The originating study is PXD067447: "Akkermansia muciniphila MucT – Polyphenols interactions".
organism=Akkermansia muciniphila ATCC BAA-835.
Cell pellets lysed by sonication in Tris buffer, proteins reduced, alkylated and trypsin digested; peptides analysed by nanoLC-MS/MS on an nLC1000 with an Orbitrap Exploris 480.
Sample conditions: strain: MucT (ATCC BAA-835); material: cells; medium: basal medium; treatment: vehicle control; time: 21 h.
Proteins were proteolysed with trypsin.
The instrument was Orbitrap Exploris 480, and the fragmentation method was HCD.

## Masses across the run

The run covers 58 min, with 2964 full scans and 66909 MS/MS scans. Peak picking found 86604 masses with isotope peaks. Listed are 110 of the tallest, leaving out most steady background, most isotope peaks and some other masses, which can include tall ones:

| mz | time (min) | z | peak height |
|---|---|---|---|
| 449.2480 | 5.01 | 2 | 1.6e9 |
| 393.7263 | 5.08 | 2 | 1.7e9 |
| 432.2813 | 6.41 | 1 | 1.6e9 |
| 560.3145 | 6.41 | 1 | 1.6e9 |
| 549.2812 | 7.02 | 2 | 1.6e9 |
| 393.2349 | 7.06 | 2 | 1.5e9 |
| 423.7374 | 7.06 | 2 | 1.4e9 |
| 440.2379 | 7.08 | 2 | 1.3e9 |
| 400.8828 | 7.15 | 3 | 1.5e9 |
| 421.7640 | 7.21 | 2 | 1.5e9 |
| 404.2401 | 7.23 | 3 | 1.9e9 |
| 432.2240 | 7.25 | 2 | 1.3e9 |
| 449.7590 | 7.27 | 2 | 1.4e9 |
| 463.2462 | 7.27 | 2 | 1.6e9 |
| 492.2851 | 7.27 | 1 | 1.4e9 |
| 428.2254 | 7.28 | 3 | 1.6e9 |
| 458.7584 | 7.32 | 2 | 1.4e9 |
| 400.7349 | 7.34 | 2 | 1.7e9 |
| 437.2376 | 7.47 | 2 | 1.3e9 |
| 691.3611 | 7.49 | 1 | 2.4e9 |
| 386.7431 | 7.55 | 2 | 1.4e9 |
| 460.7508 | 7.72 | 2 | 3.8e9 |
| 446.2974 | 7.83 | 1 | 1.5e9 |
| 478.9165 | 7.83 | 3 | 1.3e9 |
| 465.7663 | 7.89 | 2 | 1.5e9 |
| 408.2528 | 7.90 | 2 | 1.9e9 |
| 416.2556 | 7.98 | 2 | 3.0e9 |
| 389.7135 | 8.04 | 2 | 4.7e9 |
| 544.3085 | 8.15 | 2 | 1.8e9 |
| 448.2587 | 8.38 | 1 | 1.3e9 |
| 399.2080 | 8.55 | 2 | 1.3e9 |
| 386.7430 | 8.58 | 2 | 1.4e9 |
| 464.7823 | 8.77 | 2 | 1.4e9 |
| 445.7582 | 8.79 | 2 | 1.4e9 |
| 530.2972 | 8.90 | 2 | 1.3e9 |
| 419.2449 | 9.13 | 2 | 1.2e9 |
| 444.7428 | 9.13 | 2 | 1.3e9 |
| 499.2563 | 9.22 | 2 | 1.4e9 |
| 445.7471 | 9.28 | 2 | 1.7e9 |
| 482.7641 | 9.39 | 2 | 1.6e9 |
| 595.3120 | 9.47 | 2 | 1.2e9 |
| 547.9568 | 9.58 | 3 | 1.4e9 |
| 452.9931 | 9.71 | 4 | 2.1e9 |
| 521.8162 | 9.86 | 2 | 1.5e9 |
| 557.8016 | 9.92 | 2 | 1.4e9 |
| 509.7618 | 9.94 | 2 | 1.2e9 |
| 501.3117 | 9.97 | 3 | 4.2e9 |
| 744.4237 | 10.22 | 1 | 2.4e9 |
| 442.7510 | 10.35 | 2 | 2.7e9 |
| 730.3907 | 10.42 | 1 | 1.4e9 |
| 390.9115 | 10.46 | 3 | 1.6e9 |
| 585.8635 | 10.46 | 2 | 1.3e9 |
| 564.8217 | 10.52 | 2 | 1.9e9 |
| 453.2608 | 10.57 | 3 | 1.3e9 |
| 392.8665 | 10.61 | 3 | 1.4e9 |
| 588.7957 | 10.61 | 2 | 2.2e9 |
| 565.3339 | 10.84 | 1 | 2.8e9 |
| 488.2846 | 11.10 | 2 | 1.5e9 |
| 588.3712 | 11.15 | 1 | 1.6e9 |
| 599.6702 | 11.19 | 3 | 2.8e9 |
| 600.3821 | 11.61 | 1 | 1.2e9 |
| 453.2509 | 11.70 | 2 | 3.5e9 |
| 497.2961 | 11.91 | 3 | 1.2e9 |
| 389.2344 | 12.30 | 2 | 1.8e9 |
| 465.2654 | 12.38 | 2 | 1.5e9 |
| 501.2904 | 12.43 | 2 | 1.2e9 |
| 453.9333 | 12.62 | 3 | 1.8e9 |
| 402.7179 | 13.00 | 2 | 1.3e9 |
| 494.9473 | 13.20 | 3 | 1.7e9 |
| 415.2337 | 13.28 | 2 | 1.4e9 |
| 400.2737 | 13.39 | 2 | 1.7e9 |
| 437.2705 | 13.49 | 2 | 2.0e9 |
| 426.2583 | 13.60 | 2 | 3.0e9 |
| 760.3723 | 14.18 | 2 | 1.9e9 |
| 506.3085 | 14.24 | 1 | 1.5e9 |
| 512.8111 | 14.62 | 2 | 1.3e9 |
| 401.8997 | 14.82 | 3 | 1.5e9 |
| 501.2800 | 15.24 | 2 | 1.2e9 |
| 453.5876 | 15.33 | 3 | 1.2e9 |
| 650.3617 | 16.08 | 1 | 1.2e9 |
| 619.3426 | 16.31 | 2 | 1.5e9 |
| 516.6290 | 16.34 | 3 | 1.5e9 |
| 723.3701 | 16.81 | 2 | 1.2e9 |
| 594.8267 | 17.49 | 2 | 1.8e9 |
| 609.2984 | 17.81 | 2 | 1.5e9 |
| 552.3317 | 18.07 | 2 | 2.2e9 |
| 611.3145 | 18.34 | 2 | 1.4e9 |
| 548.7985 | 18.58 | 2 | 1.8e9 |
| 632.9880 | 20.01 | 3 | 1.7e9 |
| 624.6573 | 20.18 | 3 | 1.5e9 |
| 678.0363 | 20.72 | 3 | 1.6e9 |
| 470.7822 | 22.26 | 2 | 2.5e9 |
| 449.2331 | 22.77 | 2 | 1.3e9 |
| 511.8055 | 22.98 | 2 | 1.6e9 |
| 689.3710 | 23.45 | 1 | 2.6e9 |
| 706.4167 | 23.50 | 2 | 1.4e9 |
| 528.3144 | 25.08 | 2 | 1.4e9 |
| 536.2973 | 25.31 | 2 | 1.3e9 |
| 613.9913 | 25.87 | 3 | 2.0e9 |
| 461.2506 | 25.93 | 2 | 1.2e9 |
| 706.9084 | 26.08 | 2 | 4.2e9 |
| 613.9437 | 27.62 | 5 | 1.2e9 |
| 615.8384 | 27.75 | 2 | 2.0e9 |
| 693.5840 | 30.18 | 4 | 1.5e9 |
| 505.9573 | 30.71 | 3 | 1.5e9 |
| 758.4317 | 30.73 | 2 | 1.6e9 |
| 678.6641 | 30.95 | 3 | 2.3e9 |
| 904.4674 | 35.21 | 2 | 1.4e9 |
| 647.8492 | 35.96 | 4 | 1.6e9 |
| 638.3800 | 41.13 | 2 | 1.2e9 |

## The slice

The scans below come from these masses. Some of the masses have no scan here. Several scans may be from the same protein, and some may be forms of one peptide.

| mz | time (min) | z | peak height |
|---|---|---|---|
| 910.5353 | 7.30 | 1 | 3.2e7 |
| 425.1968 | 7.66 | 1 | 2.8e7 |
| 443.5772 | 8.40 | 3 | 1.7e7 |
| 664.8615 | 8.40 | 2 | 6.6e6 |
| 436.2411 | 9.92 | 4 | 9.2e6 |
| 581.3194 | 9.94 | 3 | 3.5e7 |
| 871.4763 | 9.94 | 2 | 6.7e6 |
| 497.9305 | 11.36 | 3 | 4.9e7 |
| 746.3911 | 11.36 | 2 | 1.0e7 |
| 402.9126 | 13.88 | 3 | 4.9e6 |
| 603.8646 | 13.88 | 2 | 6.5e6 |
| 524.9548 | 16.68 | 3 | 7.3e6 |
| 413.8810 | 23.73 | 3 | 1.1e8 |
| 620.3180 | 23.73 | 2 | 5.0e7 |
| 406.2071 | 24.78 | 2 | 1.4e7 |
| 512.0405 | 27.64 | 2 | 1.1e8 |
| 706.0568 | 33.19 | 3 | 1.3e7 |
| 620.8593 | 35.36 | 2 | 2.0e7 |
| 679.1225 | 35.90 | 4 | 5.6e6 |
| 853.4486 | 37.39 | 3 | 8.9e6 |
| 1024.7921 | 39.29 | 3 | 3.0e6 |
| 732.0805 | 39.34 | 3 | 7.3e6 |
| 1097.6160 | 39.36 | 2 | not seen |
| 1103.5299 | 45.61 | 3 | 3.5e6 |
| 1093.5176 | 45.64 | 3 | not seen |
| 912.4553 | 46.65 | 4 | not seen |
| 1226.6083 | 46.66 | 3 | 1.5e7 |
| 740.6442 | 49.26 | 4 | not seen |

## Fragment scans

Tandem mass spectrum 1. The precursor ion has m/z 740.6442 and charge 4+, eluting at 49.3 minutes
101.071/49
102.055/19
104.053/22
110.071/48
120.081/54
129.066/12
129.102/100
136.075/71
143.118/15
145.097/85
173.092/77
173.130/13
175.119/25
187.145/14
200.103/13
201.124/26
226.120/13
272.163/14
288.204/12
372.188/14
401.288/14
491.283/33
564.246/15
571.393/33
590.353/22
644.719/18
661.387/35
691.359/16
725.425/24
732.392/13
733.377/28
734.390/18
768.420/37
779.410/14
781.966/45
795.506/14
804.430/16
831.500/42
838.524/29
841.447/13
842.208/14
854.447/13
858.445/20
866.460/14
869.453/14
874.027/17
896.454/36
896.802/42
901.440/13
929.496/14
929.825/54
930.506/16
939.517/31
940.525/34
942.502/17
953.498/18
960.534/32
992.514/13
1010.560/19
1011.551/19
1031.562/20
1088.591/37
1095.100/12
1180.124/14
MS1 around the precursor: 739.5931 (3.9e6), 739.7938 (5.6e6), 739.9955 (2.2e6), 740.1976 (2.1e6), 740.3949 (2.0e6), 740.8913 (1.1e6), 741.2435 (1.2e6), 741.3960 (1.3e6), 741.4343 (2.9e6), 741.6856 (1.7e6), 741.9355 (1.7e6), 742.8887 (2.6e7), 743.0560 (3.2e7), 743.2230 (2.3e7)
Peak identities: none
Matches: unidentified

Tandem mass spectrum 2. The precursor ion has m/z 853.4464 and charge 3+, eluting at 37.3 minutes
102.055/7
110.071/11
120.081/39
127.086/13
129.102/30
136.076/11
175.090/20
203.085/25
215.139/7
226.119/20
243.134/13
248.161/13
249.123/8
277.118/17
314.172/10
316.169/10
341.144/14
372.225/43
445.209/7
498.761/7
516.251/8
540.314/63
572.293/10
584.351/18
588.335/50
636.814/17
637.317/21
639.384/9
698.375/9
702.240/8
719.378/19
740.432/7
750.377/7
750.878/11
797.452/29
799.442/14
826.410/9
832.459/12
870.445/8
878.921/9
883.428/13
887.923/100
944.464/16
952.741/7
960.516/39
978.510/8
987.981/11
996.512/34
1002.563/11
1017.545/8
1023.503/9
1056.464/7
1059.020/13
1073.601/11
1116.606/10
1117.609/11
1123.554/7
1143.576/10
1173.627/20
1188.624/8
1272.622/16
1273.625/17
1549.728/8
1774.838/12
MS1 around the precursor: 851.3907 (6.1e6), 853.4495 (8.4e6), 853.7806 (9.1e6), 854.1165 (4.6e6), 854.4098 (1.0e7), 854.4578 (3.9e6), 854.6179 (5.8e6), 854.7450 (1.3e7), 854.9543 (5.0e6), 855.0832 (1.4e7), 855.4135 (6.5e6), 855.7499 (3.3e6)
Peak identities: 372.225 = y3 +PQK | 540.314 = y5 +PA | 639.384 = y6 +V | 740.432 = y7 +T | 797.452 = y8 +G | 960.516 = y9 +Y | 1116.606 = y11 +GV | 1173.627 = y12 +G | 826.410 = b8 | 883.428 = b9 +G | 996.512 = b10 +I | 498.761 = b10 2+ | 1143.576 = b11 +F | 572.293 = b11 2+ | 1272.622 = b12 +E | 636.814 = b12 2+ | 750.377 = b15 2+ +LGG | 129.102 = y1-H2O | 978.510 = b10-H2O | 102.055 = a1 | 226.119 = int(PAG) | 120.081 = immonium F | 136.076 = immonium Y | 637.317 = b12 2+ isotope | 750.878 = b15 2+ isotope | 1117.609 = y11 isotope | 1273.625 = b12 isotope
Matches: {"EGDLRSPAGIFELGGVYGTVPAPQK": 0.99}
Likely also present: AMLEAASLPQDMDDAGLLMPKDTK, charge 3, m/z 854.42; its peaks: 203.085 = b2 | 248.161 = y2 | 316.169 = b3 | 445.209 = b4 | 516.251 = b5 | 588.335 = y5 | 719.378 = y6 | 832.459 = y7 | 1002.563 = y9 | 1073.601 = y10 | 1188.624 = y11 | 1549.728 = y14 | 1774.838 = y16

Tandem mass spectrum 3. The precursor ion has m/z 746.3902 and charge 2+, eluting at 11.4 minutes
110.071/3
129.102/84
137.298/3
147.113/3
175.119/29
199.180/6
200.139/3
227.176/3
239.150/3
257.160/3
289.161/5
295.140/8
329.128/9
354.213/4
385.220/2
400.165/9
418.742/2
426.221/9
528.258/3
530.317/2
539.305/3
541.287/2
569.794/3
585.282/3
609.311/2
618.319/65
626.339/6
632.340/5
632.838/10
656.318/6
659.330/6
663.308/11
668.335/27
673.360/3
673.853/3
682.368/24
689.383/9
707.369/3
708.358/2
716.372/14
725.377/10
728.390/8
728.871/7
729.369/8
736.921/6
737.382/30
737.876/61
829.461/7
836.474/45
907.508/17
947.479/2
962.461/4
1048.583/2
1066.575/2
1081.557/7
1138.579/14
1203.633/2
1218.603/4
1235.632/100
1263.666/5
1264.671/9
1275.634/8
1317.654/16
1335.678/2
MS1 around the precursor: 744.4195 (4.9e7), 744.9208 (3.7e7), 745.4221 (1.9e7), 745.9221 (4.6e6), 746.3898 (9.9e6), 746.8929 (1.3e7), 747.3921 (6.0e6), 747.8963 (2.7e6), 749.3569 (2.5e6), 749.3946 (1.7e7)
Peak identities: 175.119 = y1 +R | 530.317 = y4 +AQR | 829.461 = y7 +VAE | 1335.678 = y11 | 668.335 = y11 2+ | 385.220 = b3 +RVE | 663.308 = b5 +YD | 962.461 = b8 +VAE | 1317.654 = b11 +AQR | 659.330 = b11 2+ | 239.150 = b2-NH3 | 737.382 = p-H2O 2+ | 737.876 = p-NH3 2+
Matches: {"RVEYDVAEAQRR": 0.90}

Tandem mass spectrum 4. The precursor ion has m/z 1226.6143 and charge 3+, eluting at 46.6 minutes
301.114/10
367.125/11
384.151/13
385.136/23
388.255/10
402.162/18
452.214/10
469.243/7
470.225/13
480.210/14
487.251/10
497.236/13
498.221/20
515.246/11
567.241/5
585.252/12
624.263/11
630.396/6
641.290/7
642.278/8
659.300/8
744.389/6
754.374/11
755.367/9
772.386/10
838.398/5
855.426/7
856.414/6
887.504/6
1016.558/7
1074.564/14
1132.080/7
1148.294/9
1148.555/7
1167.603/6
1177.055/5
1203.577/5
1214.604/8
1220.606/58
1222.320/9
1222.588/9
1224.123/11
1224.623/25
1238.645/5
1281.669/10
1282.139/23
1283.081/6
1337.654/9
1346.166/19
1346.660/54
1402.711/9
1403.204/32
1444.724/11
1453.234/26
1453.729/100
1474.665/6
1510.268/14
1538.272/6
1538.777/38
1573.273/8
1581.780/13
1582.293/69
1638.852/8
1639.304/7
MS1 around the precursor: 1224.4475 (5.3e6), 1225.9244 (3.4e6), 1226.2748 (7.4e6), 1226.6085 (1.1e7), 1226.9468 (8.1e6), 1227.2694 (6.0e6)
Peak identities: 388.255 = y4 | 630.396 = y6 +NK | 887.504 = y8 +AW | 1074.564 = y19 2+ | 1132.080 = y20 2+ +D | 1167.603 = y21 2+ +A | 1224.623 = y22 2+ +N | 1282.139 = y23 2+ +D | 1346.660 = y24 2+ +E | 1403.204 = y25 2+ +I | 1453.729 = y26 2+ +T | 1510.268 = y27 2+ +I | 1538.777 = y28 2+ +G | 1582.293 = y29 2+ +S | 1638.852 = y30 2+ +I | 301.114 = b3 +QGD | 402.162 = b4 +T | 515.246 = b5 +I | 659.300 = b7 +SG | 772.386 = b8 +I | 1337.654 = y24-H2O 2+ | 1444.724 = y26-H2O 2+ | 1573.273 = y29-H2O 2+ | 384.151 = b4-H2O | 385.136 = b4-NH3 | 497.236 = b5-H2O | 498.221 = b5-NH3 | 585.252 = b6-NH3 | 641.290 = b7-H2O | 642.278 = b7-NH3 | 754.374 = b8-H2O | 755.367 = b8-NH3 | 855.426 = b9-H2O | 856.414 = b9-NH3 | 1220.606 = p-H2O 3+
Matches: {"QGDTISGITIEDNADDLFTEQ(+0.98)ADRIAAWNKALGK": 0.45}

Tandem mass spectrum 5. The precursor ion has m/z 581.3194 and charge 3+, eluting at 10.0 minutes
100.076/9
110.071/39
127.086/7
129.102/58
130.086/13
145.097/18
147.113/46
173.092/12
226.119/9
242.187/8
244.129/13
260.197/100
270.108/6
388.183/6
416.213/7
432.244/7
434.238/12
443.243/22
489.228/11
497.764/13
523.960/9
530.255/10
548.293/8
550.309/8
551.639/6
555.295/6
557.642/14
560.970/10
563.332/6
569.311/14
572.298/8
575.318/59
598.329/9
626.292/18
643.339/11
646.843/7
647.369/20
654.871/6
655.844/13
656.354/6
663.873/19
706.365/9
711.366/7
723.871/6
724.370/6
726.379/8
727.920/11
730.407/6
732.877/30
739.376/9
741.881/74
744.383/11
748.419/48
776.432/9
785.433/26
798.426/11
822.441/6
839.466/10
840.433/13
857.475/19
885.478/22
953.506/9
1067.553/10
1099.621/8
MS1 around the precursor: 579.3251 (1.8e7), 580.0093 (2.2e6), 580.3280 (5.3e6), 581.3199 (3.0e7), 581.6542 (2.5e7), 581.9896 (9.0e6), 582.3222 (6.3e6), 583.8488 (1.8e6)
Peak identities: 147.113 = y1 +K | 260.197 = y2 +I | 432.244 = y4 +GD | 647.369 = y6 +SK | 748.419 = y7 +T | 885.478 = y8 +H | 443.243 = y8 2+ | 550.309 = y10 2+ +TI | 663.873 = y12 2+ +NI | 727.920 = y13 2+ +K | 785.433 = y14 2+ +D | 523.960 = y14 3+ | 557.642 = y15 3+ +T | 173.092 = b2 +AT | 416.213 = b4 +DK | 530.255 = b5 +N | 643.339 = b6 +I | 744.383 = b7 +T | 857.475 = b8 +I | 497.764 = b9 2+ +H | 548.293 = b10 2+ +T | 741.881 = b14 2+ | 798.426 = b15 2+ +I | 129.102 = y1-H2O | 130.086 = y1-NH3 | 242.187 = y2-H2O | 730.407 = y7-H2O | 434.238 = y8-H2O 2+ | 654.871 = y12-H2O 2+ | 776.432 = y14-H2O 2+ | 270.108 = b3-H2O | 726.379 = b7-H2O | 839.466 = b8-H2O | 732.877 = b14-H2O 2+ | 145.097 = a2 | 575.318 = p-H2O 3+ | 244.129 = int(DK) | 388.183 = int(SKGD) | 110.071 = immonium H
Matches: {"ATDKNITIHTSKGDIK": 0.99}

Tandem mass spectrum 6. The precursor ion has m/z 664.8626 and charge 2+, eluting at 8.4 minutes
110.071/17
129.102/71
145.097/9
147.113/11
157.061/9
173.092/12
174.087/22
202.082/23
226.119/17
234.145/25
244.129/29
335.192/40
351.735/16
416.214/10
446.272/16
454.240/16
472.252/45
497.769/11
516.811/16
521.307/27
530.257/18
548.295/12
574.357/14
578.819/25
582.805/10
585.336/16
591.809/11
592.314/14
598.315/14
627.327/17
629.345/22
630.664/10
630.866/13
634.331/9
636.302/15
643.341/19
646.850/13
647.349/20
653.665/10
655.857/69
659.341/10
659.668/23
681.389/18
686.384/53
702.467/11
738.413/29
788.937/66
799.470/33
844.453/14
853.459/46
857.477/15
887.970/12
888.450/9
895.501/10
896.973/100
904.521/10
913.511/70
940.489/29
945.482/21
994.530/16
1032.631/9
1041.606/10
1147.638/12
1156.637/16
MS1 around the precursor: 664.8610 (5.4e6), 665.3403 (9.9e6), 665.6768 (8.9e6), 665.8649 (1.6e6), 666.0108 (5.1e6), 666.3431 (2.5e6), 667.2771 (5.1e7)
Against scan 5, this peptide measures about 413.23 Da lighter. The peaks in common include scan 5's b2, b4, b5, b6, b8, b9 2+, b10 2+ and y1. Shifted by that mass, divided by the ion's charge: that scan's b15 2+ to 591.809 (b11 2+ here), y6 to 234.145 (y2 here), y7 to 335.192 (y3 here), y8 to 472.252 (y4 here), y13 2+ to 521.307 (y9 2+ here).
Peak identities: 147.113 = y1 +K | 234.145 = y2 +S | 335.192 = y3 +T | 472.252 = y4 +H | 585.336 = y5 +I | 686.384 = y6 +T | 799.470 = y7 +I | 913.511 = y8 +N | 1041.606 = y9 +K | 521.307 = y9 2+ | 1156.637 = y10 +D | 578.819 = y10 2+ | 629.345 = y11 2+ +T | 173.092 = b2 +AT | 416.214 = b4 +DK | 530.257 = b5 +N | 643.341 = b6 +I | 857.477 = b8 +TI | 994.530 = b9 +H | 497.769 = b9 2+ | 548.295 = b10 2+ +T | 591.809 = b11 2+ +S | 129.102 = y1-H2O | 454.240 = y4-H2O | 895.501 = y8-H2O | 582.805 = b11-H2O 2+ | 145.097 = a2 | 655.857 = p-H2O 2+ | 244.129 = int(DK) | 110.071 = immonium H | 592.314 = b11 2+ isotope
Matches: {"ATDKNITIHTSK": 0.99}
Likely also present: NSSETNTLDKSDKKGLTR, charge 3, m/z 665.34; its peaks: 202.082 = b2 | 446.272 = y4 | 702.467 = y6 | 904.521 = y8 | 1147.638 = y10

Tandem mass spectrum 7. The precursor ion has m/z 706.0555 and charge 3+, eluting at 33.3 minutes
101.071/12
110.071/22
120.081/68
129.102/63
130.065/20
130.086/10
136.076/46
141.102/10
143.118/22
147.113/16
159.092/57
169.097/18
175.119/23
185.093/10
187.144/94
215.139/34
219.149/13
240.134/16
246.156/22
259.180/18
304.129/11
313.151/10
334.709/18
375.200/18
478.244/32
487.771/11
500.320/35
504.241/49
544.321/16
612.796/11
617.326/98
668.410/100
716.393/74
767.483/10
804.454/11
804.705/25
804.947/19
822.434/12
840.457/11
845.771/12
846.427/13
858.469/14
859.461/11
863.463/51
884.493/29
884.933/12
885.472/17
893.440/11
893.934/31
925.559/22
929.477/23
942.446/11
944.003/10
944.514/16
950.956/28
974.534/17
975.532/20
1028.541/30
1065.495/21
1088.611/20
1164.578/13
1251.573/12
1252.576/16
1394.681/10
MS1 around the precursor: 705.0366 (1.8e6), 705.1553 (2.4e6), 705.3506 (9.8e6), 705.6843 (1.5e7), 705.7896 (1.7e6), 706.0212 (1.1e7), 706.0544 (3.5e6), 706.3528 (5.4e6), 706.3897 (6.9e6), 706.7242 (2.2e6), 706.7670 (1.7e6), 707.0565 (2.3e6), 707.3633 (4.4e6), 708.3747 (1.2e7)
Peak identities: 147.113 = y1 +K | 500.320 = y4 +PQK | 668.410 = y6 +PA | 334.709 = y6 2+ | 767.483 = y7 +V | 925.559 = y9 +GT | 1088.611 = y10 +Y | 185.093 = b2 +SP | 313.151 = b4 +AG | 929.477 = b10 | 1028.541 = b11 +V | 129.102 = y1-H2O | 130.086 = y1-NH3 | 101.071 = immonium Q | 120.081 = immonium F | 136.076 = immonium Y
Matches: {"SPAGIFELGGVYGTVPAPQKK": 0.90}
Likely also present: TLNPGHTTEGGWFVLEEAR, charge 3, m/z 705.35; its peaks: 175.119 = y1 | 215.139 = b2 | 246.156 = y2 | 375.200 = y3 | 504.241 = y4 | 617.326 = y5 | 716.393 = y6 | 863.463 = y7 | 1065.495 = b11 | 1251.573 = b12

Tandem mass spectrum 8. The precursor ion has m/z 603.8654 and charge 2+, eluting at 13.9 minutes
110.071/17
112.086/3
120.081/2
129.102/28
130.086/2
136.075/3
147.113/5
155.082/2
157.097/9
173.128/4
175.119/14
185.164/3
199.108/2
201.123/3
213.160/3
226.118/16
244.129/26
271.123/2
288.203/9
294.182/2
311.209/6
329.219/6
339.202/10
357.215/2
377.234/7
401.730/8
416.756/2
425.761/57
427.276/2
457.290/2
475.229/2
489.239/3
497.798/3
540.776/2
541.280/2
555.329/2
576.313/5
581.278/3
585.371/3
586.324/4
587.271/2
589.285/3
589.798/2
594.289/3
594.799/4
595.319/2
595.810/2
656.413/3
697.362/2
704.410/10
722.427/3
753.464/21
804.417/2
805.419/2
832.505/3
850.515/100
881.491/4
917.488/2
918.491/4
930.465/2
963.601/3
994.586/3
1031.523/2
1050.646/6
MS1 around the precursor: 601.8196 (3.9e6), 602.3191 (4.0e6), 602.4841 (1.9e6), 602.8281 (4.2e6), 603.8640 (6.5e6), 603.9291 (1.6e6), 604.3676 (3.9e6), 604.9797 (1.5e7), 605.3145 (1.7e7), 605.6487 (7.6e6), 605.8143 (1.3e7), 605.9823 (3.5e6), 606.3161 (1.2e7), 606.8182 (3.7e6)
Peak identities: 147.113 = y1 +K | 585.371 = y6 | 656.413 = y7 +A | 753.464 = y8 +P | 377.234 = y8 2+ | 850.515 = y9 +P | 425.761 = y9 2+ | 963.601 = y10 +L | 157.097 = b2 +GV | 244.129 = b3 +S | 357.215 = b4 +L | 130.086 = y1-NH3 | 226.118 = b3-H2O | 339.202 = b4-H2O | 129.102 = a2 | 329.219 = a4 | 155.082 = int(GP) | 173.128 = int(SL-CO) | 201.123 = int(SL)
Matches: {"GVSLPPAGGPVKK": 0.99}

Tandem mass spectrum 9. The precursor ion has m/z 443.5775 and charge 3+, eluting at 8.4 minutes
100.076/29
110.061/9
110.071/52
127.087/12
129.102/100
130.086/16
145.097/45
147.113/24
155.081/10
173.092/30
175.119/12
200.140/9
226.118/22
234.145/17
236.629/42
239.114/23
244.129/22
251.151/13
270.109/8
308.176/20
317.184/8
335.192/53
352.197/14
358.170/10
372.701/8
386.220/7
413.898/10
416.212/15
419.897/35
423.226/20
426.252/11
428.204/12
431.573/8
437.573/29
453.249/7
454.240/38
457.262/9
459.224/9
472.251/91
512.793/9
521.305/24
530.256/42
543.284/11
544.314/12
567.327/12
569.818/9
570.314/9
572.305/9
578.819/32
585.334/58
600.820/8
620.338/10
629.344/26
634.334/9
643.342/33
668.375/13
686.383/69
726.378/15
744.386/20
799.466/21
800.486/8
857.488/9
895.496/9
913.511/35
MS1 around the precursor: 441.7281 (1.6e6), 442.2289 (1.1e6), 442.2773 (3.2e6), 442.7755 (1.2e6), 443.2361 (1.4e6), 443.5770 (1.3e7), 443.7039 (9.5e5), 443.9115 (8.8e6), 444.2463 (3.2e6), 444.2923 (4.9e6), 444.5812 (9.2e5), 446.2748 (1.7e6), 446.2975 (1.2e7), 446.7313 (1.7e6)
The same neutral mass as scan 6, at another charge and at about the same time. The peaks in common include scan 6's y4, y5, y6, y7, y8, y9 2+, y10 2+ and y11 2+.
Peak identities: 147.113 = y1 +K | 234.145 = y2 +S | 335.192 = y3 +T | 472.251 = y4 +H | 236.629 = y4 2+ | 585.334 = y5 +I | 686.383 = y6 +T | 799.466 = y7 +I | 913.511 = y8 +N | 457.262 = y8 2+ | 521.305 = y9 2+ +K | 578.819 = y10 2+ +D | 629.344 = y11 2+ +T | 419.897 = y11 3+ | 173.092 = b2 +AT | 416.212 = b4 +DK | 530.256 = b5 +N | 643.342 = b6 +I | 744.386 = b7 +T | 372.701 = b7 2+ | 129.102 = y1-H2O | 130.086 = y1-NH3 | 317.184 = y3-H2O | 454.240 = y4-H2O | 567.327 = y5-H2O | 668.375 = y6-H2O | 895.496 = y8-H2O | 512.793 = y9-NH3 2+ | 569.818 = y10-H2O 2+ | 620.338 = y11-H2O 2+ | 155.081 = b2-H2O | 270.109 = b3-H2O | 726.378 = b7-H2O | 145.097 = a2 | 437.573 = p-H2O 3+ | 239.114 = int(HT) | 244.129 = int(DK) | 251.151 = int(IH) | 352.197 = int(TIH) | 358.170 = int(DKN) | 453.249 = int(TIHT) | 110.071 = immonium H
Matches: {"ATDKNITIHTSK": 0.99}

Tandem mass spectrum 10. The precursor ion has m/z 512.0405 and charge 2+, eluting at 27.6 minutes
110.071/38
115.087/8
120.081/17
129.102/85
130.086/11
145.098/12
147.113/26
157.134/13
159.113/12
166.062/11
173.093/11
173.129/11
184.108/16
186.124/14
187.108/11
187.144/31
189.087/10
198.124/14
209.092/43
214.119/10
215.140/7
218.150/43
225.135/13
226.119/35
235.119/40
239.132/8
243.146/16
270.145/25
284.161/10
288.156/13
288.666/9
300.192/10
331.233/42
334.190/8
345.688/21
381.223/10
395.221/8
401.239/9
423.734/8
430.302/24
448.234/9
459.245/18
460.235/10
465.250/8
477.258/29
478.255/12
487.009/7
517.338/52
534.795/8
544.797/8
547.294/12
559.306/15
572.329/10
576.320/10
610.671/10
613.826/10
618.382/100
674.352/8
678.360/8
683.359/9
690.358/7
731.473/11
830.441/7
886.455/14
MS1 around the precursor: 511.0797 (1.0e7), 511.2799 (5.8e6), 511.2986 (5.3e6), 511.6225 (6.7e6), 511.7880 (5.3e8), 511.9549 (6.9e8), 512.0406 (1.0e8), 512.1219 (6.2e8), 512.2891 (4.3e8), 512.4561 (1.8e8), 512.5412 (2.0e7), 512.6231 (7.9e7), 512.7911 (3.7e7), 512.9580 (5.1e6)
Peak identities: none
Matches: no confident match

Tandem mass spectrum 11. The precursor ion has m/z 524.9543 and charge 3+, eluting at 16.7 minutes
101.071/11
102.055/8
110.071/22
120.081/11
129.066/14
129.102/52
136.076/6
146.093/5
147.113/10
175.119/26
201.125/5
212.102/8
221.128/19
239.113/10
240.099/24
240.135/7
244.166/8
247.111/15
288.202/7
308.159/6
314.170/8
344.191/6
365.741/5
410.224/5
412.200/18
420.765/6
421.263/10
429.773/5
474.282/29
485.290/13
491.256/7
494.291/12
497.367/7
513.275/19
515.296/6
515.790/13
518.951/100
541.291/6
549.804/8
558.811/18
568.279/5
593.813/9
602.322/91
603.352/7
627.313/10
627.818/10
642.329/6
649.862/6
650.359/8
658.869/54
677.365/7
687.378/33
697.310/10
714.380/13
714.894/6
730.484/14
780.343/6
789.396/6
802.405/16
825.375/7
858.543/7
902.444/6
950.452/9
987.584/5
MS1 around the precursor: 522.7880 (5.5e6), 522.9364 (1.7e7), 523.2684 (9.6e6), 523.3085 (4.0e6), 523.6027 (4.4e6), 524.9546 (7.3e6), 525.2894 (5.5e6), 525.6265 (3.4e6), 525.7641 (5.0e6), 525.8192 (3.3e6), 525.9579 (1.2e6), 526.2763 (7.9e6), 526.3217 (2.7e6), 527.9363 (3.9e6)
Peak identities: 175.119 = y1 +R | 288.202 = y2 +L | 474.282 = y3 +W | 730.484 = y5 +KK | 365.741 = y5 2+ | 858.543 = y6 +Q | 429.773 = y6 2+ | 987.584 = y7 +E | 494.291 = y7 2+ | 558.811 = y8 2+ +E | 602.322 = y9 2+ +S | 658.869 = y10 2+ +L | 421.263 = y6-NH3 2+ | 485.290 = y7-H2O 2+ | 549.804 = y8-H2O 2+ | 593.813 = y9-NH3 2+ | 649.862 = y10-H2O 2+ | 650.359 = y10-NH3 2+ | 714.380 = y11-NH3 2+ | 239.113 = b2-H2O | 240.099 = b2-NH3 | 568.279 = b5-H2O | 697.310 = b6-H2O | 825.375 = b7-H2O | 541.291 = b9-H2O 2+ | 101.071 = a1 | 518.951 = p-H2O 3+ | 201.125 = int(LS) | 102.055 = immonium E
Matches: {"QQLSEEQKKWLR": 0.99}

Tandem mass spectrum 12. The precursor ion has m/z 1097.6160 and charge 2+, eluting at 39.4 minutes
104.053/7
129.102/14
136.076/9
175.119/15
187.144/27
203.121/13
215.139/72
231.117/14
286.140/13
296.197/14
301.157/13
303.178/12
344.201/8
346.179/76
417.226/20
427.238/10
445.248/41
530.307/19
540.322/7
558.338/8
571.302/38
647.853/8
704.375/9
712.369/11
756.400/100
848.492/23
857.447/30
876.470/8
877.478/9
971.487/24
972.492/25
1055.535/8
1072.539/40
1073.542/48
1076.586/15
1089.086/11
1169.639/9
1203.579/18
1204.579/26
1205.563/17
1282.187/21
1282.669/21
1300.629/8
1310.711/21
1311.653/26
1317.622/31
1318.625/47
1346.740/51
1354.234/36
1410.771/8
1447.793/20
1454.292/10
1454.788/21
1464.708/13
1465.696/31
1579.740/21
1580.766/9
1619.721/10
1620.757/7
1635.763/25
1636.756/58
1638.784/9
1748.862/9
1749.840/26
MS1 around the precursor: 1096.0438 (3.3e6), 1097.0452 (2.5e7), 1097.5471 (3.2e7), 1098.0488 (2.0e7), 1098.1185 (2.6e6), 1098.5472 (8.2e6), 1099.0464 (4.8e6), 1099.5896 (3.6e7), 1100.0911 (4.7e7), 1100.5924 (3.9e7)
Peak identities: 175.119 = y1 +R | 1346.740 = y13 | 1447.793 = y14 +T | 215.139 = b2 +LT | 848.492 = b8 | 296.197 = b3-H2O | 187.144 = a2
Matches: {"LTVFASKTPVTAASFLNLASR": 0.60}
Likely also present: TLMVLGNFNMTNTPELNQR, charge 2, m/z 1097.04; its peaks: 303.178 = y2 | 346.179 = b3 | 445.248 = b4 | 530.307 = y4 | 756.400 = y6 | 857.447 = y7 | 876.470 = b8 | 971.487 = y8 | 1072.539 = y9 | 1203.579 = y10 | 1317.622 = y11 | 1635.763 = y14

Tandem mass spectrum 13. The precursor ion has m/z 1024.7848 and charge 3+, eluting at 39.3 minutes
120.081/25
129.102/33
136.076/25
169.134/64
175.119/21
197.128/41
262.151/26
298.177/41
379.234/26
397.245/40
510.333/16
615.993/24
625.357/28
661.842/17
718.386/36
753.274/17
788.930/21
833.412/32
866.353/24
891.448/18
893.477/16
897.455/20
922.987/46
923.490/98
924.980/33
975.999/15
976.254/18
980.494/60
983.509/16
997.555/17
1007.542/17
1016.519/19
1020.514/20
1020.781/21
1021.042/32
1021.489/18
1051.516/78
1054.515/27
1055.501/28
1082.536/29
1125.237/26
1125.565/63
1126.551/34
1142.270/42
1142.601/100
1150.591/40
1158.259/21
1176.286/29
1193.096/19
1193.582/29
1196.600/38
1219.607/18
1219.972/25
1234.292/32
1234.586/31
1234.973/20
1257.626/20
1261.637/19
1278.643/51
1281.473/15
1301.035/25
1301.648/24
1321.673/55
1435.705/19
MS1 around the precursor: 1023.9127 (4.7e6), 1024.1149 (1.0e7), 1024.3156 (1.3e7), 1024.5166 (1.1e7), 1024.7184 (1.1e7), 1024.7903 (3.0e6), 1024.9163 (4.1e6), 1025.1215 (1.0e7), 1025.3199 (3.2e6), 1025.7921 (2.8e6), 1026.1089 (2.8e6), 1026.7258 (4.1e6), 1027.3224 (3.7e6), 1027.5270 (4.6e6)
Peak identities: 175.119 = y1 +R | 891.448 = y7 | 1054.515 = y8 +Y | 1125.565 = y9 +A | 1321.673 = y11 +PV | 1435.705 = y12 +N | 753.274 = b7 | 866.353 = b8 +I | 1281.473 = b12 | 136.076 = immonium Y
Matches: {"GNHDEEAIGEDNPAGMNPVAYNALMWTR": 0.90}

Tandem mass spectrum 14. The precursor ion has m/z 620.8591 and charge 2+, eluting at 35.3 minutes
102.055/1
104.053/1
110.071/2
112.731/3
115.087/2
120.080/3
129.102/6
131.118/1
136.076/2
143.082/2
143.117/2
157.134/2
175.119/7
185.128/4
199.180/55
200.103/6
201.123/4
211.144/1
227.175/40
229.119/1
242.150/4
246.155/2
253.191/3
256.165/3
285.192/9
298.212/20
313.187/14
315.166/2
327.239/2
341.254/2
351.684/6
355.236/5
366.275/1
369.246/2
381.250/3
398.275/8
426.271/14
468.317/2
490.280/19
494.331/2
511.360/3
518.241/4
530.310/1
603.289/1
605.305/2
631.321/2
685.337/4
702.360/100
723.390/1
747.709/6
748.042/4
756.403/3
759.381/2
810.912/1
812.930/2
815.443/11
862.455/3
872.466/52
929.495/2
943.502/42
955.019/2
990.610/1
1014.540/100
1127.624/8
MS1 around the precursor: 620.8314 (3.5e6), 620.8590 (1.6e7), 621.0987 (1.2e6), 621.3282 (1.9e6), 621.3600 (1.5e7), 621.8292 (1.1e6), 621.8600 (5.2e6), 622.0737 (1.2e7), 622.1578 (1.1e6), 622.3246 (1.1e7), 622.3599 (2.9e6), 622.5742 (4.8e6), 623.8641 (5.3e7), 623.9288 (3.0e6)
Peak identities: 175.119 = y1 +R | 246.155 = y2 +A | 490.280 = y4 +ML | 605.305 = y5 +D | 702.360 = y6 +P | 351.684 = y6 2+ | 815.443 = y7 +L | 872.466 = y8 +G | 943.502 = y9 +A | 1014.540 = y10 +A | 1127.624 = y11 +L | 227.175 = b2 +IL | 298.212 = b3 +A | 369.246 = b4 +A | 426.271 = b5 +G | 685.337 = y6-NH3 | 199.180 = a2 | 341.254 = a4 | 398.275 = a5 | 115.087 = int(AA-CO) | 143.082 = int(AA) | 157.134 = int(LA-CO) | 185.128 = int(LA) | 200.103 = int(AAG) | 211.144 = int(LP) | 242.150 = int(AGL) | 256.165 = int(LAA) | 313.187 = int(LAAG) | 104.053 = immonium M
Matches: {"ILAAGLPDMLAR": 0.99}
Likely also present: TLKHGLGLLGIQLPDRM, charge 3, m/z 621.36; its peaks: 518.241 = y4 | 631.321 = y5 | 759.381 = y6 | 990.610 = b10

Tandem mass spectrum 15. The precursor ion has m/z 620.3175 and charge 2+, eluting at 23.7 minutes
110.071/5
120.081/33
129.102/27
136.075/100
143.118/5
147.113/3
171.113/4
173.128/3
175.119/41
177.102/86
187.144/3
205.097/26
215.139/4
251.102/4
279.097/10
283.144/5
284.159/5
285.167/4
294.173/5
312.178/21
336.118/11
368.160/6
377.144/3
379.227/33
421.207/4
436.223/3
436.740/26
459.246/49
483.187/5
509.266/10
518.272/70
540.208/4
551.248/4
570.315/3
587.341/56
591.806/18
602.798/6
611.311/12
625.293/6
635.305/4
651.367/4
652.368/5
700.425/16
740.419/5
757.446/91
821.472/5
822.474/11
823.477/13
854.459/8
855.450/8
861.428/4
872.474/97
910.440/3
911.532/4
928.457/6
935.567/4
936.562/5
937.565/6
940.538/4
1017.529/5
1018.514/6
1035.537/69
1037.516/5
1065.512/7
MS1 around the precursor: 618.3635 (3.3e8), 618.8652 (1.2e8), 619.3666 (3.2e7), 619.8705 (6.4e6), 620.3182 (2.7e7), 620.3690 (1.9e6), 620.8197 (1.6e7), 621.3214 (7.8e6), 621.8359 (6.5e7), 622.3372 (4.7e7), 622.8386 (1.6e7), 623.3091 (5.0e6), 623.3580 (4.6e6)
Peak identities: 175.119 = y1 +R | 312.178 = y2 +H | 459.246 = y3 +F | 587.341 = y4 +K | 700.425 = y5 +L | 757.446 = y6 +G | 379.227 = y6 2+ | 872.474 = y7 +D | 436.740 = y7 2+ | 1035.537 = y8 +Y | 518.272 = y8 2+ | 591.806 = y9 2+ +F | 205.097 = b2 +GF | 368.160 = b3 +Y | 483.187 = b4 +D | 540.208 = b5 +G | 928.457 = b8 +LKF | 1065.512 = b9 +H | 570.315 = y4-NH3 | 740.419 = y6-NH3 | 854.459 = y7-H2O | 855.450 = y7-NH3 | 1017.529 = y8-H2O | 1018.514 = y8-NH3 | 509.266 = y8-H2O 2+ | 910.440 = b8-H2O | 177.102 = a2 | 1037.516 = a9 | 611.311 = p-H2O 2+ | 143.118 = int(GL-CO) | 171.113 = int(GL) | 251.102 = int(YD-CO) | 279.097 = int(YD) | 336.118 = int(YDG) | 110.071 = immonium H | 120.081 = immonium F | 136.075 = immonium Y
Matches: {"GFYDGLKFHR": 0.99}

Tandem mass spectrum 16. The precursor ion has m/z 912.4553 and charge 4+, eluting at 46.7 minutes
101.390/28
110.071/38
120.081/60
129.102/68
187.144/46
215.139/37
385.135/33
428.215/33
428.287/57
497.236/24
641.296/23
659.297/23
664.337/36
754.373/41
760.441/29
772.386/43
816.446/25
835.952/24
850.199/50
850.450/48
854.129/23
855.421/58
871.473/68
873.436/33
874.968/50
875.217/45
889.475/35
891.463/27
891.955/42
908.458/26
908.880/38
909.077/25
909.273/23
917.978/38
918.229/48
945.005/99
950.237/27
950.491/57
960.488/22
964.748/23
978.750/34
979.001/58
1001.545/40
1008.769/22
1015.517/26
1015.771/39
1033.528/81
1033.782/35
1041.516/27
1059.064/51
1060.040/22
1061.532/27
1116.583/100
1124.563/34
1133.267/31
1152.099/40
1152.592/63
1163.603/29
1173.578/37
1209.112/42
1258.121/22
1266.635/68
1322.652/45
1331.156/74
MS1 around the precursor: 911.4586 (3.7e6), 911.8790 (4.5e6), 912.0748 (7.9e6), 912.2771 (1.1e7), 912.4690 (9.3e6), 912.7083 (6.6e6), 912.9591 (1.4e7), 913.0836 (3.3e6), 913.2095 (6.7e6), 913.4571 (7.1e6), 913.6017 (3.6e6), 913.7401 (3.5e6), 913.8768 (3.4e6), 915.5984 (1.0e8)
Peak identities: 835.952 = y15 2+ | 871.473 = y16 2+ +A | 945.005 = y17 2+ +F | 1001.545 = y18 2+ +L | 1059.064 = y19 2+ +D | 1116.583 = y20 2+ +D | 1152.099 = y21 2+ +A | 1209.112 = y22 2+ +N | 1266.635 = y23 2+ +D | 1331.156 = y24 2+ +E | 1173.578 = y33 3+ | 659.297 = b7 | 772.386 = b8 +I | 873.436 = b9 +T | 129.102 = y1-H2O | 1258.121 = y23-NH3 2+ | 1322.652 = y24-NH3 2+ | 385.135 = b4-NH3 | 497.236 = b5-H2O | 641.296 = b7-H2O | 754.373 = b8-H2O | 855.421 = b9-H2O | 187.144 = int(TI-CO) | 215.139 = int(TI) | 120.081 = immonium F | 1152.592 = y21 2+ isotope
Matches: {"QGDTISGITIEDNADDLFAEQADRIAAWNKALGK": 0.90}

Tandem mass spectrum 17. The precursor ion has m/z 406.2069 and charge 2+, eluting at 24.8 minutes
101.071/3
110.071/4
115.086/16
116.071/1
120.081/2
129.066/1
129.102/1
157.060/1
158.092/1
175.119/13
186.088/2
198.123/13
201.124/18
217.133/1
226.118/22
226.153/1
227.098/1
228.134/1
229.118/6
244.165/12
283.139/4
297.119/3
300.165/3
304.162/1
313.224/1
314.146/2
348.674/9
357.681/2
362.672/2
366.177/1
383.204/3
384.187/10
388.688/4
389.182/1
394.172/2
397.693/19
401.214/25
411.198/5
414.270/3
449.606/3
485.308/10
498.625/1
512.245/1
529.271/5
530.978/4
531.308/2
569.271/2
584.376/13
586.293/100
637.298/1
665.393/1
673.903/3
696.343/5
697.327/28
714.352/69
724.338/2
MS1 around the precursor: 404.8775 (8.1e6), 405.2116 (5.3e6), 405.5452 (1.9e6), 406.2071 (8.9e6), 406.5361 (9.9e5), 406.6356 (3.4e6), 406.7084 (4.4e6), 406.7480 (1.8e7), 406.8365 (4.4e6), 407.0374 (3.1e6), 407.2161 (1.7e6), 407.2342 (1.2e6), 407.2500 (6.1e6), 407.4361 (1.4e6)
Peak identities: 175.119 = y1 +R | 304.162 = y2 +E | 401.214 = y3 +P | 529.271 = y4 +Q | 186.088 = b2 +NA | 283.139 = b3 +P | 411.198 = b4 +Q | 637.298 = b6 +PE | 383.204 = y3-H2O | 384.187 = y3-NH3 | 512.245 = y4-NH3 | 394.172 = b4-NH3 | 158.092 = a2 | 397.693 = p-NH3 2+ | 101.071 = immonium Q
Matches: {"NAPQPER": 0.99}

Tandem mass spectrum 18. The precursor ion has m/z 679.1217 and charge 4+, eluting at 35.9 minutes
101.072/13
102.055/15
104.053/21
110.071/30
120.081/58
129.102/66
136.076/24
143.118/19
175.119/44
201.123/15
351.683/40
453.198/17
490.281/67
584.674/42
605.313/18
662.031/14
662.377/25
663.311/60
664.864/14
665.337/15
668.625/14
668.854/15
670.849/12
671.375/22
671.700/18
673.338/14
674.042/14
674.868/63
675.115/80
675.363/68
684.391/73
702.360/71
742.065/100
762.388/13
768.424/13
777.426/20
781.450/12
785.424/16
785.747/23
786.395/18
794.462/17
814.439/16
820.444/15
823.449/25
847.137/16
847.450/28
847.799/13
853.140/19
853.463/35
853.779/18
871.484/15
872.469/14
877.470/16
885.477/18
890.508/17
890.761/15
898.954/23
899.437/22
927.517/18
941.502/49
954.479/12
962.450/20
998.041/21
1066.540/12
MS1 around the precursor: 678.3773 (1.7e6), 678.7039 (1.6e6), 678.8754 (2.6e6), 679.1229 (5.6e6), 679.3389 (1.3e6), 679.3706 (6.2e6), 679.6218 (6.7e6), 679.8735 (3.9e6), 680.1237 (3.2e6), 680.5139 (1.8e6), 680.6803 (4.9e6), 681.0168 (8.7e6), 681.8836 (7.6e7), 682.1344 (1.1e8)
Compared with scan 3, this peptide measures about 1221.69 Da heavier. Shared peaks include scan 3's b5, b8 and y1.
Peak identities: 175.119 = y1 +R | 490.281 = y4 +MLA | 605.313 = y5 +D | 702.360 = y6 +P | 351.683 = y6 2+ | 872.469 = y8 +GL | 584.674 = y16 3+ | 684.391 = y19 3+ +VAE | 663.311 = b5 | 762.388 = b6 +V | 962.450 = b8 +AE | 671.375 = b18 3+ | 742.065 = b20 3+ +PD | 785.747 = b21 3+ +M | 823.449 = b22 3+ +L | 120.081 = b2-NH3 2+ | 877.470 = b15-NH3 2+ | 941.502 = b17-NH3 2+ | 998.041 = b18-NH3 2+ | 674.868 = p-NH3 4+ | 101.072 = immonium Q | 102.055 = immonium E | 104.053 = immonium M | 136.076 = immonium Y | 675.115 = p-NH3 4+ isotope | 675.363 = p-NH3 4+ 2nd isotope
Matches: {"RVEYDVAEAQRRILAAGLPDMLAR": 0.90}

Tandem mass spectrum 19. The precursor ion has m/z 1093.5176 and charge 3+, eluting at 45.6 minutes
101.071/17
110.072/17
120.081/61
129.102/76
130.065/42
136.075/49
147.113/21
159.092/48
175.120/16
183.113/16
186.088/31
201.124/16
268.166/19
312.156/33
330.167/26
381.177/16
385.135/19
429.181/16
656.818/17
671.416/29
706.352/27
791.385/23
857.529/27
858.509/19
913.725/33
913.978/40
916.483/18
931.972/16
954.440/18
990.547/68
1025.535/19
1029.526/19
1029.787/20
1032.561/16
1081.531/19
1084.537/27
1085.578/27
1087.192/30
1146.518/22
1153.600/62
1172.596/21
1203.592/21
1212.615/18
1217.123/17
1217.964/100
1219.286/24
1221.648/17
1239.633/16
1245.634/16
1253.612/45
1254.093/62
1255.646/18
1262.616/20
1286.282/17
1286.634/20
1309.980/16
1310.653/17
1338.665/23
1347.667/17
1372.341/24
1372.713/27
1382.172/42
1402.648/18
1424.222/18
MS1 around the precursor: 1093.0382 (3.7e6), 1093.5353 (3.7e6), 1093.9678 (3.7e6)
Peak identities: 147.113 = y1 +K | 858.509 = y7 | 1172.596 = y10 +QAD | 1372.713 = y12 +AE | 931.972 = y16 2+ | 1146.518 = y20 2+ | 1253.612 = y22 2+ +TI | 1338.665 = y24 2+ +GI | 1382.172 = y25 2+ +S | 129.102 = y1-H2O | 385.135 = b4-H2O | 101.071 = immonium Q | 120.081 = immonium F | 159.092 = immonium W
Matches: {"Q(+0.98)GDTISGITIEDNADDLFAEQADRIAAWNK": 0.45, "QGDTISGITIEDNADDLFAEQADRIAAWNK picked at isotope +1": 0.30, "QGDTISGITIEDN(+0.98)ADDLFAEQADRIAAWNK": 0.05}

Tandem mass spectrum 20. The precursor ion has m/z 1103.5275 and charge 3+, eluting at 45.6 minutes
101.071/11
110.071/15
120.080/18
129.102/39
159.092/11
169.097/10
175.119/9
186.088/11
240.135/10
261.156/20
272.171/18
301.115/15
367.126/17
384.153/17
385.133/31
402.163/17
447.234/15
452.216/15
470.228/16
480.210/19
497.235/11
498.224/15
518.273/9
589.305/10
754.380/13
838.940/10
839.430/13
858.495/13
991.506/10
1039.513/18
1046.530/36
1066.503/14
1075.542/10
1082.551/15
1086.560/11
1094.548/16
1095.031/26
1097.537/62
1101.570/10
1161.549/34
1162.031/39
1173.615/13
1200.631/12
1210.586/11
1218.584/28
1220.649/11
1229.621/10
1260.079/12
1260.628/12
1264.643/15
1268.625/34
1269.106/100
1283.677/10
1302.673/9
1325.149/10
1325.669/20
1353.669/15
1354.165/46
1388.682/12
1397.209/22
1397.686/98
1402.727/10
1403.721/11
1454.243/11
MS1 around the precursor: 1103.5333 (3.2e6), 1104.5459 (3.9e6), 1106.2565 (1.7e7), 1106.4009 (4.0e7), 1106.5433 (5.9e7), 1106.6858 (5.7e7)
Peak identities: 261.156 = y2 +NK | 447.234 = y3 +W | 518.273 = y4 +A | 589.305 = y5 +A | 858.495 = y7 +RI | 1402.727 = y12 | 1162.031 = y20 2+ | 1218.584 = y21 2+ +I | 1269.106 = y22 2+ +T | 1354.165 = y24 2+ +GI | 1397.686 = y25 2+ +S | 186.088 = b2 +QG | 301.115 = b3 +D | 402.163 = b4 +T | 129.102 = y1-H2O | 1260.079 = y22-H2O 2+ | 1388.682 = y25-H2O 2+ | 384.153 = b4-H2O | 385.133 = b4-NH3 | 497.235 = b5-H2O | 498.224 = b5-NH3 | 754.380 = b8-H2O | 101.071 = a1 | 1097.537 = p-H2O 3+ | 120.080 = immonium F | 159.092 = immonium W | 1403.721 = y12 isotope
Matches: {"QGDTISGITIEDN(+0.98)ADDLFTEQADRIAAWNK": 0.55, "QGDTISGITIEDNADDLFTEQ(+0.98)ADRIAAWNK": 0.30, "QGDTISGITIEDNADDLFTEQADRIAAWNK picked at isotope +1": 0.05}

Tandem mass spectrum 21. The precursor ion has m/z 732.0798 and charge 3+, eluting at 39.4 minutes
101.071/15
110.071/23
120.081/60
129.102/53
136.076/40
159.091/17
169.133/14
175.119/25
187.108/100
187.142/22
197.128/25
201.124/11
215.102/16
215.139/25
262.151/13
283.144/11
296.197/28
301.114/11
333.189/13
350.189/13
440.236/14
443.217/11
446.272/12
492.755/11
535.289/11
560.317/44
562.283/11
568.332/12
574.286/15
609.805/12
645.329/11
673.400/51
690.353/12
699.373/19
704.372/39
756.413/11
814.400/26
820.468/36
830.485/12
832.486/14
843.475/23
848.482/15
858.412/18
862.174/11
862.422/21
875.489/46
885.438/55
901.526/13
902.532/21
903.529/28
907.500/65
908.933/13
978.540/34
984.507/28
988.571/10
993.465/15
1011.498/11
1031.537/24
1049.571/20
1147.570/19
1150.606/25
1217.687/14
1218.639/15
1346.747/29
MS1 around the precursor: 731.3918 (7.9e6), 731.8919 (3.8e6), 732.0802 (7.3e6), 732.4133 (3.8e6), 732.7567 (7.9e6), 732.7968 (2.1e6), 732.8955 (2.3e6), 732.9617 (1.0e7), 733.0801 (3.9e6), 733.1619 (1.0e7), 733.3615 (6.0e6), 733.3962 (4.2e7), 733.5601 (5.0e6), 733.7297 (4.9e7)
Peak identities: 175.119 = y1 +R | 262.151 = y2 +S | 333.189 = y3 +A | 446.272 = y4 +L | 560.317 = y5 +N | 673.400 = y6 +L | 820.468 = y7 +F | 907.500 = y8 +S | 978.540 = y9 +A | 1049.571 = y10 +A | 1346.747 = y13 +PVT | 215.139 = b2 +LT | 848.482 = b8 | 197.128 = b2-H2O | 296.197 = b3-H2O | 830.485 = b8-H2O | 187.142 = a2 | 120.081 = immonium F
Matches: {"LTVFASKTPVTAASFLNLASR": 0.99}
Likely also present: DVDNALHEVIQTWGHKTPEEAAAYVADMKQHR, charge 5, m/z 732.76; its peaks: 215.102 = b2 | 440.236 = y3 | 568.332 = y4 | 699.373 = y5 | 814.400 = y6 | 885.438 = y7 | 984.507 = y8 | 993.465 = b9 | 1147.570 = y9

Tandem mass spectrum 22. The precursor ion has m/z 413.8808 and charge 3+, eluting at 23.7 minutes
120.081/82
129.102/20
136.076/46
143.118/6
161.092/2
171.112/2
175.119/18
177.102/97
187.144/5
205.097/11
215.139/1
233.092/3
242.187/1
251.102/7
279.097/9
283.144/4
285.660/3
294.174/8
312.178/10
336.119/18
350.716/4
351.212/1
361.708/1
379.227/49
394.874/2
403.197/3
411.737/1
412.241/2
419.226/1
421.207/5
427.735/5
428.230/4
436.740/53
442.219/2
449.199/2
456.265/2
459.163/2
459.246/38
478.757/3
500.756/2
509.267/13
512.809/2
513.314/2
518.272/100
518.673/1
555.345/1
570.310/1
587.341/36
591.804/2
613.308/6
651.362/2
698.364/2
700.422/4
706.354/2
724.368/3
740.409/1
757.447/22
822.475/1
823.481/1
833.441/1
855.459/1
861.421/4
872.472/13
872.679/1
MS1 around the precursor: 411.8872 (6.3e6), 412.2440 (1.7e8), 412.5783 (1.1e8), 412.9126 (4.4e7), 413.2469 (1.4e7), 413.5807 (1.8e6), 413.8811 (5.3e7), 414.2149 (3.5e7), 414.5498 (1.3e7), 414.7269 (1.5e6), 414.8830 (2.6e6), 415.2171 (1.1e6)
Same neutral mass as scan 15, at another charge and at about the same time. Shared peaks include that scan's y4, y5, y6, y6 2+, y7, y7 2+, y8 2+ and y9 2+.
Peak identities: 175.119 = y1 +R | 312.178 = y2 +H | 459.246 = y3 +F | 587.341 = y4 +K | 294.174 = y4 2+ | 700.422 = y5 +L | 350.716 = y5 2+ | 757.447 = y6 +G | 379.227 = y6 2+ | 872.472 = y7 +D | 436.740 = y7 2+ | 518.272 = y8 2+ +Y | 591.804 = y9 2+ +F | 394.874 = y9 3+ | 205.097 = b2 +GF | 442.219 = y3-NH3 | 570.310 = y4-NH3 | 285.660 = y4-NH3 2+ | 427.735 = y7-H2O 2+ | 428.230 = y7-NH3 2+ | 509.267 = y8-H2O 2+ | 177.102 = a2 | 143.118 = int(GL-CO) | 171.112 = int(GL) | 242.187 = int(LK) | 251.102 = int(YD-CO) | 279.097 = int(YD) | 336.119 = int(YDG) | 449.199 = int(YDGL) | 120.081 = immonium F | 136.076 = immonium Y
Matches: {"GFYDGLKFHR": 0.99}

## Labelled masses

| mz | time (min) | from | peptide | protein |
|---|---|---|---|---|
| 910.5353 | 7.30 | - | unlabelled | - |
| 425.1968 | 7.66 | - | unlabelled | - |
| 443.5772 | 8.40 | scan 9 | ATDKNITIHTSK | Peptidyl-prolyl cis-trans isomerase (B2UQW7) |
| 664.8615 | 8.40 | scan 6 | ATDKNITIHTSK | Peptidyl-prolyl cis-trans isomerase (B2UQW7) |
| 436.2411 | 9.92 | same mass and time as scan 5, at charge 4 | ATDKNITIHTSKGDIK | Peptidyl-prolyl cis-trans isomerase (B2UQW7) |
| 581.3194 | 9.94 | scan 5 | ATDKNITIHTSKGDIK | Peptidyl-prolyl cis-trans isomerase (B2UQW7) |
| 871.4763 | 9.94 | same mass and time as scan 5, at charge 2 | ATDKNITIHTSKGDIK | Peptidyl-prolyl cis-trans isomerase (B2UQW7) |
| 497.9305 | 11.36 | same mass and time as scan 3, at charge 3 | RVEYDVAEAQRR | Metallophosphoesterase (B2UN59) |
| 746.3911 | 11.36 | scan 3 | RVEYDVAEAQRR | Metallophosphoesterase (B2UN59) |
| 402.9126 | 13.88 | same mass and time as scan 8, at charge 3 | GVSLPPAGGPVKK | L,D-TPase catalytic domain-containing protein (B2UQR3) |
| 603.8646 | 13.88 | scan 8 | GVSLPPAGGPVKK | L,D-TPase catalytic domain-containing protein (B2UQR3) |
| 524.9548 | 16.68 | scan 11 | QQLSEEQKKWLR | Metallophosphoesterase (B2UN59) |
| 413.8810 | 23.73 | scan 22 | GFYDGLKFHR | Peptidyl-prolyl cis-trans isomerase (B2UQW7) |
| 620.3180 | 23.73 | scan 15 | GFYDGLKFHR | Peptidyl-prolyl cis-trans isomerase (B2UQW7) |
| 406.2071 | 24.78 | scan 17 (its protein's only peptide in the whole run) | NAPQPER | mucD (rests on one peptide) |
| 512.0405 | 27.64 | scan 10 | unlabelled | - |
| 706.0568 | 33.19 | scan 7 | SPAGIFELGGVYGTVPAPQKK | L,D-TPase catalytic domain-containing protein (B2UQR3) |
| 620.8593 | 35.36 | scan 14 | ILAAGLPDMLAR | Metallophosphoesterase (B2UN59) |
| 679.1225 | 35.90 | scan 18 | RVEYDVAEAQRRILAAGLPDMLAR | Metallophosphoesterase (B2UN59) |
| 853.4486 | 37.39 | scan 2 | EGDLRSPAGIFELGGVYGTVPAPQK | L,D-TPase catalytic domain-containing protein (B2UQR3) |
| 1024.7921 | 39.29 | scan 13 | GNHDEEAIGEDNPAGMNPVAYNALMWTR | Metallophosphoesterase (B2UN59) |
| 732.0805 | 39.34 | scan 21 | LTVFASKTPVTAASFLNLASR | Peptidyl-prolyl cis-trans isomerase (B2UQW7) |
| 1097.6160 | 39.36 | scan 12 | LTVFASKTPVTAASFLNLASR (uncertain) | Peptidyl-prolyl cis-trans isomerase (B2UQW7), if the peptide is right |
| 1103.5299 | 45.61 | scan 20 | QGDTISGITIEDN(+0.98)ADDLFTEQADRIAAWNK (uncertain) | Peptidyl-prolyl cis-trans isomerase (B2UQW7) |
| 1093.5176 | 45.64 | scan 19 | Q(+0.98)GDTISGITIEDNADDLFAEQADRIAAWNK (only a guess) | a variant or close relative of Peptidyl-prolyl cis-trans isomerase (B2UQW7), if the peptide is right |
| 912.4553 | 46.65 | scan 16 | QGDTISGITIEDNADDLFAEQADRIAAWNKALGK | a variant or close relative of Peptidyl-prolyl cis-trans isomerase (B2UQW7) |
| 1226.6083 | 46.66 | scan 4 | QGDTISGITIEDNADDLFTEQ(+0.98)ADRIAAWNKALGK (only a guess) | Peptidyl-prolyl cis-trans isomerase (B2UQW7), if the peptide is right |
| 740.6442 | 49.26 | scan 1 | unlabelled | - |

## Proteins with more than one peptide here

- Scans 2, 7 and 8: 3 peptides of L,D-TPase catalytic domain-containing protein (Amuc_0966, B2UQR3). These scans cover residues 78-116 of its 248 residues.
- Scans 3, 11, 13, 14 and 18: 5 peptides of Metallophosphoesterase (Amuc_1856, B2UN59). These scans cover residues 69-108 and 223-246 of its 252 residues.
- Scans 5, 6, 9, 15, 16, 20, 21 and 22: 6 peptides of Peptidyl-prolyl cis-trans isomerase (Amuc_1026, B2UQW7) or of its close relatives. Scans 4, 12 and 19 may belong here too.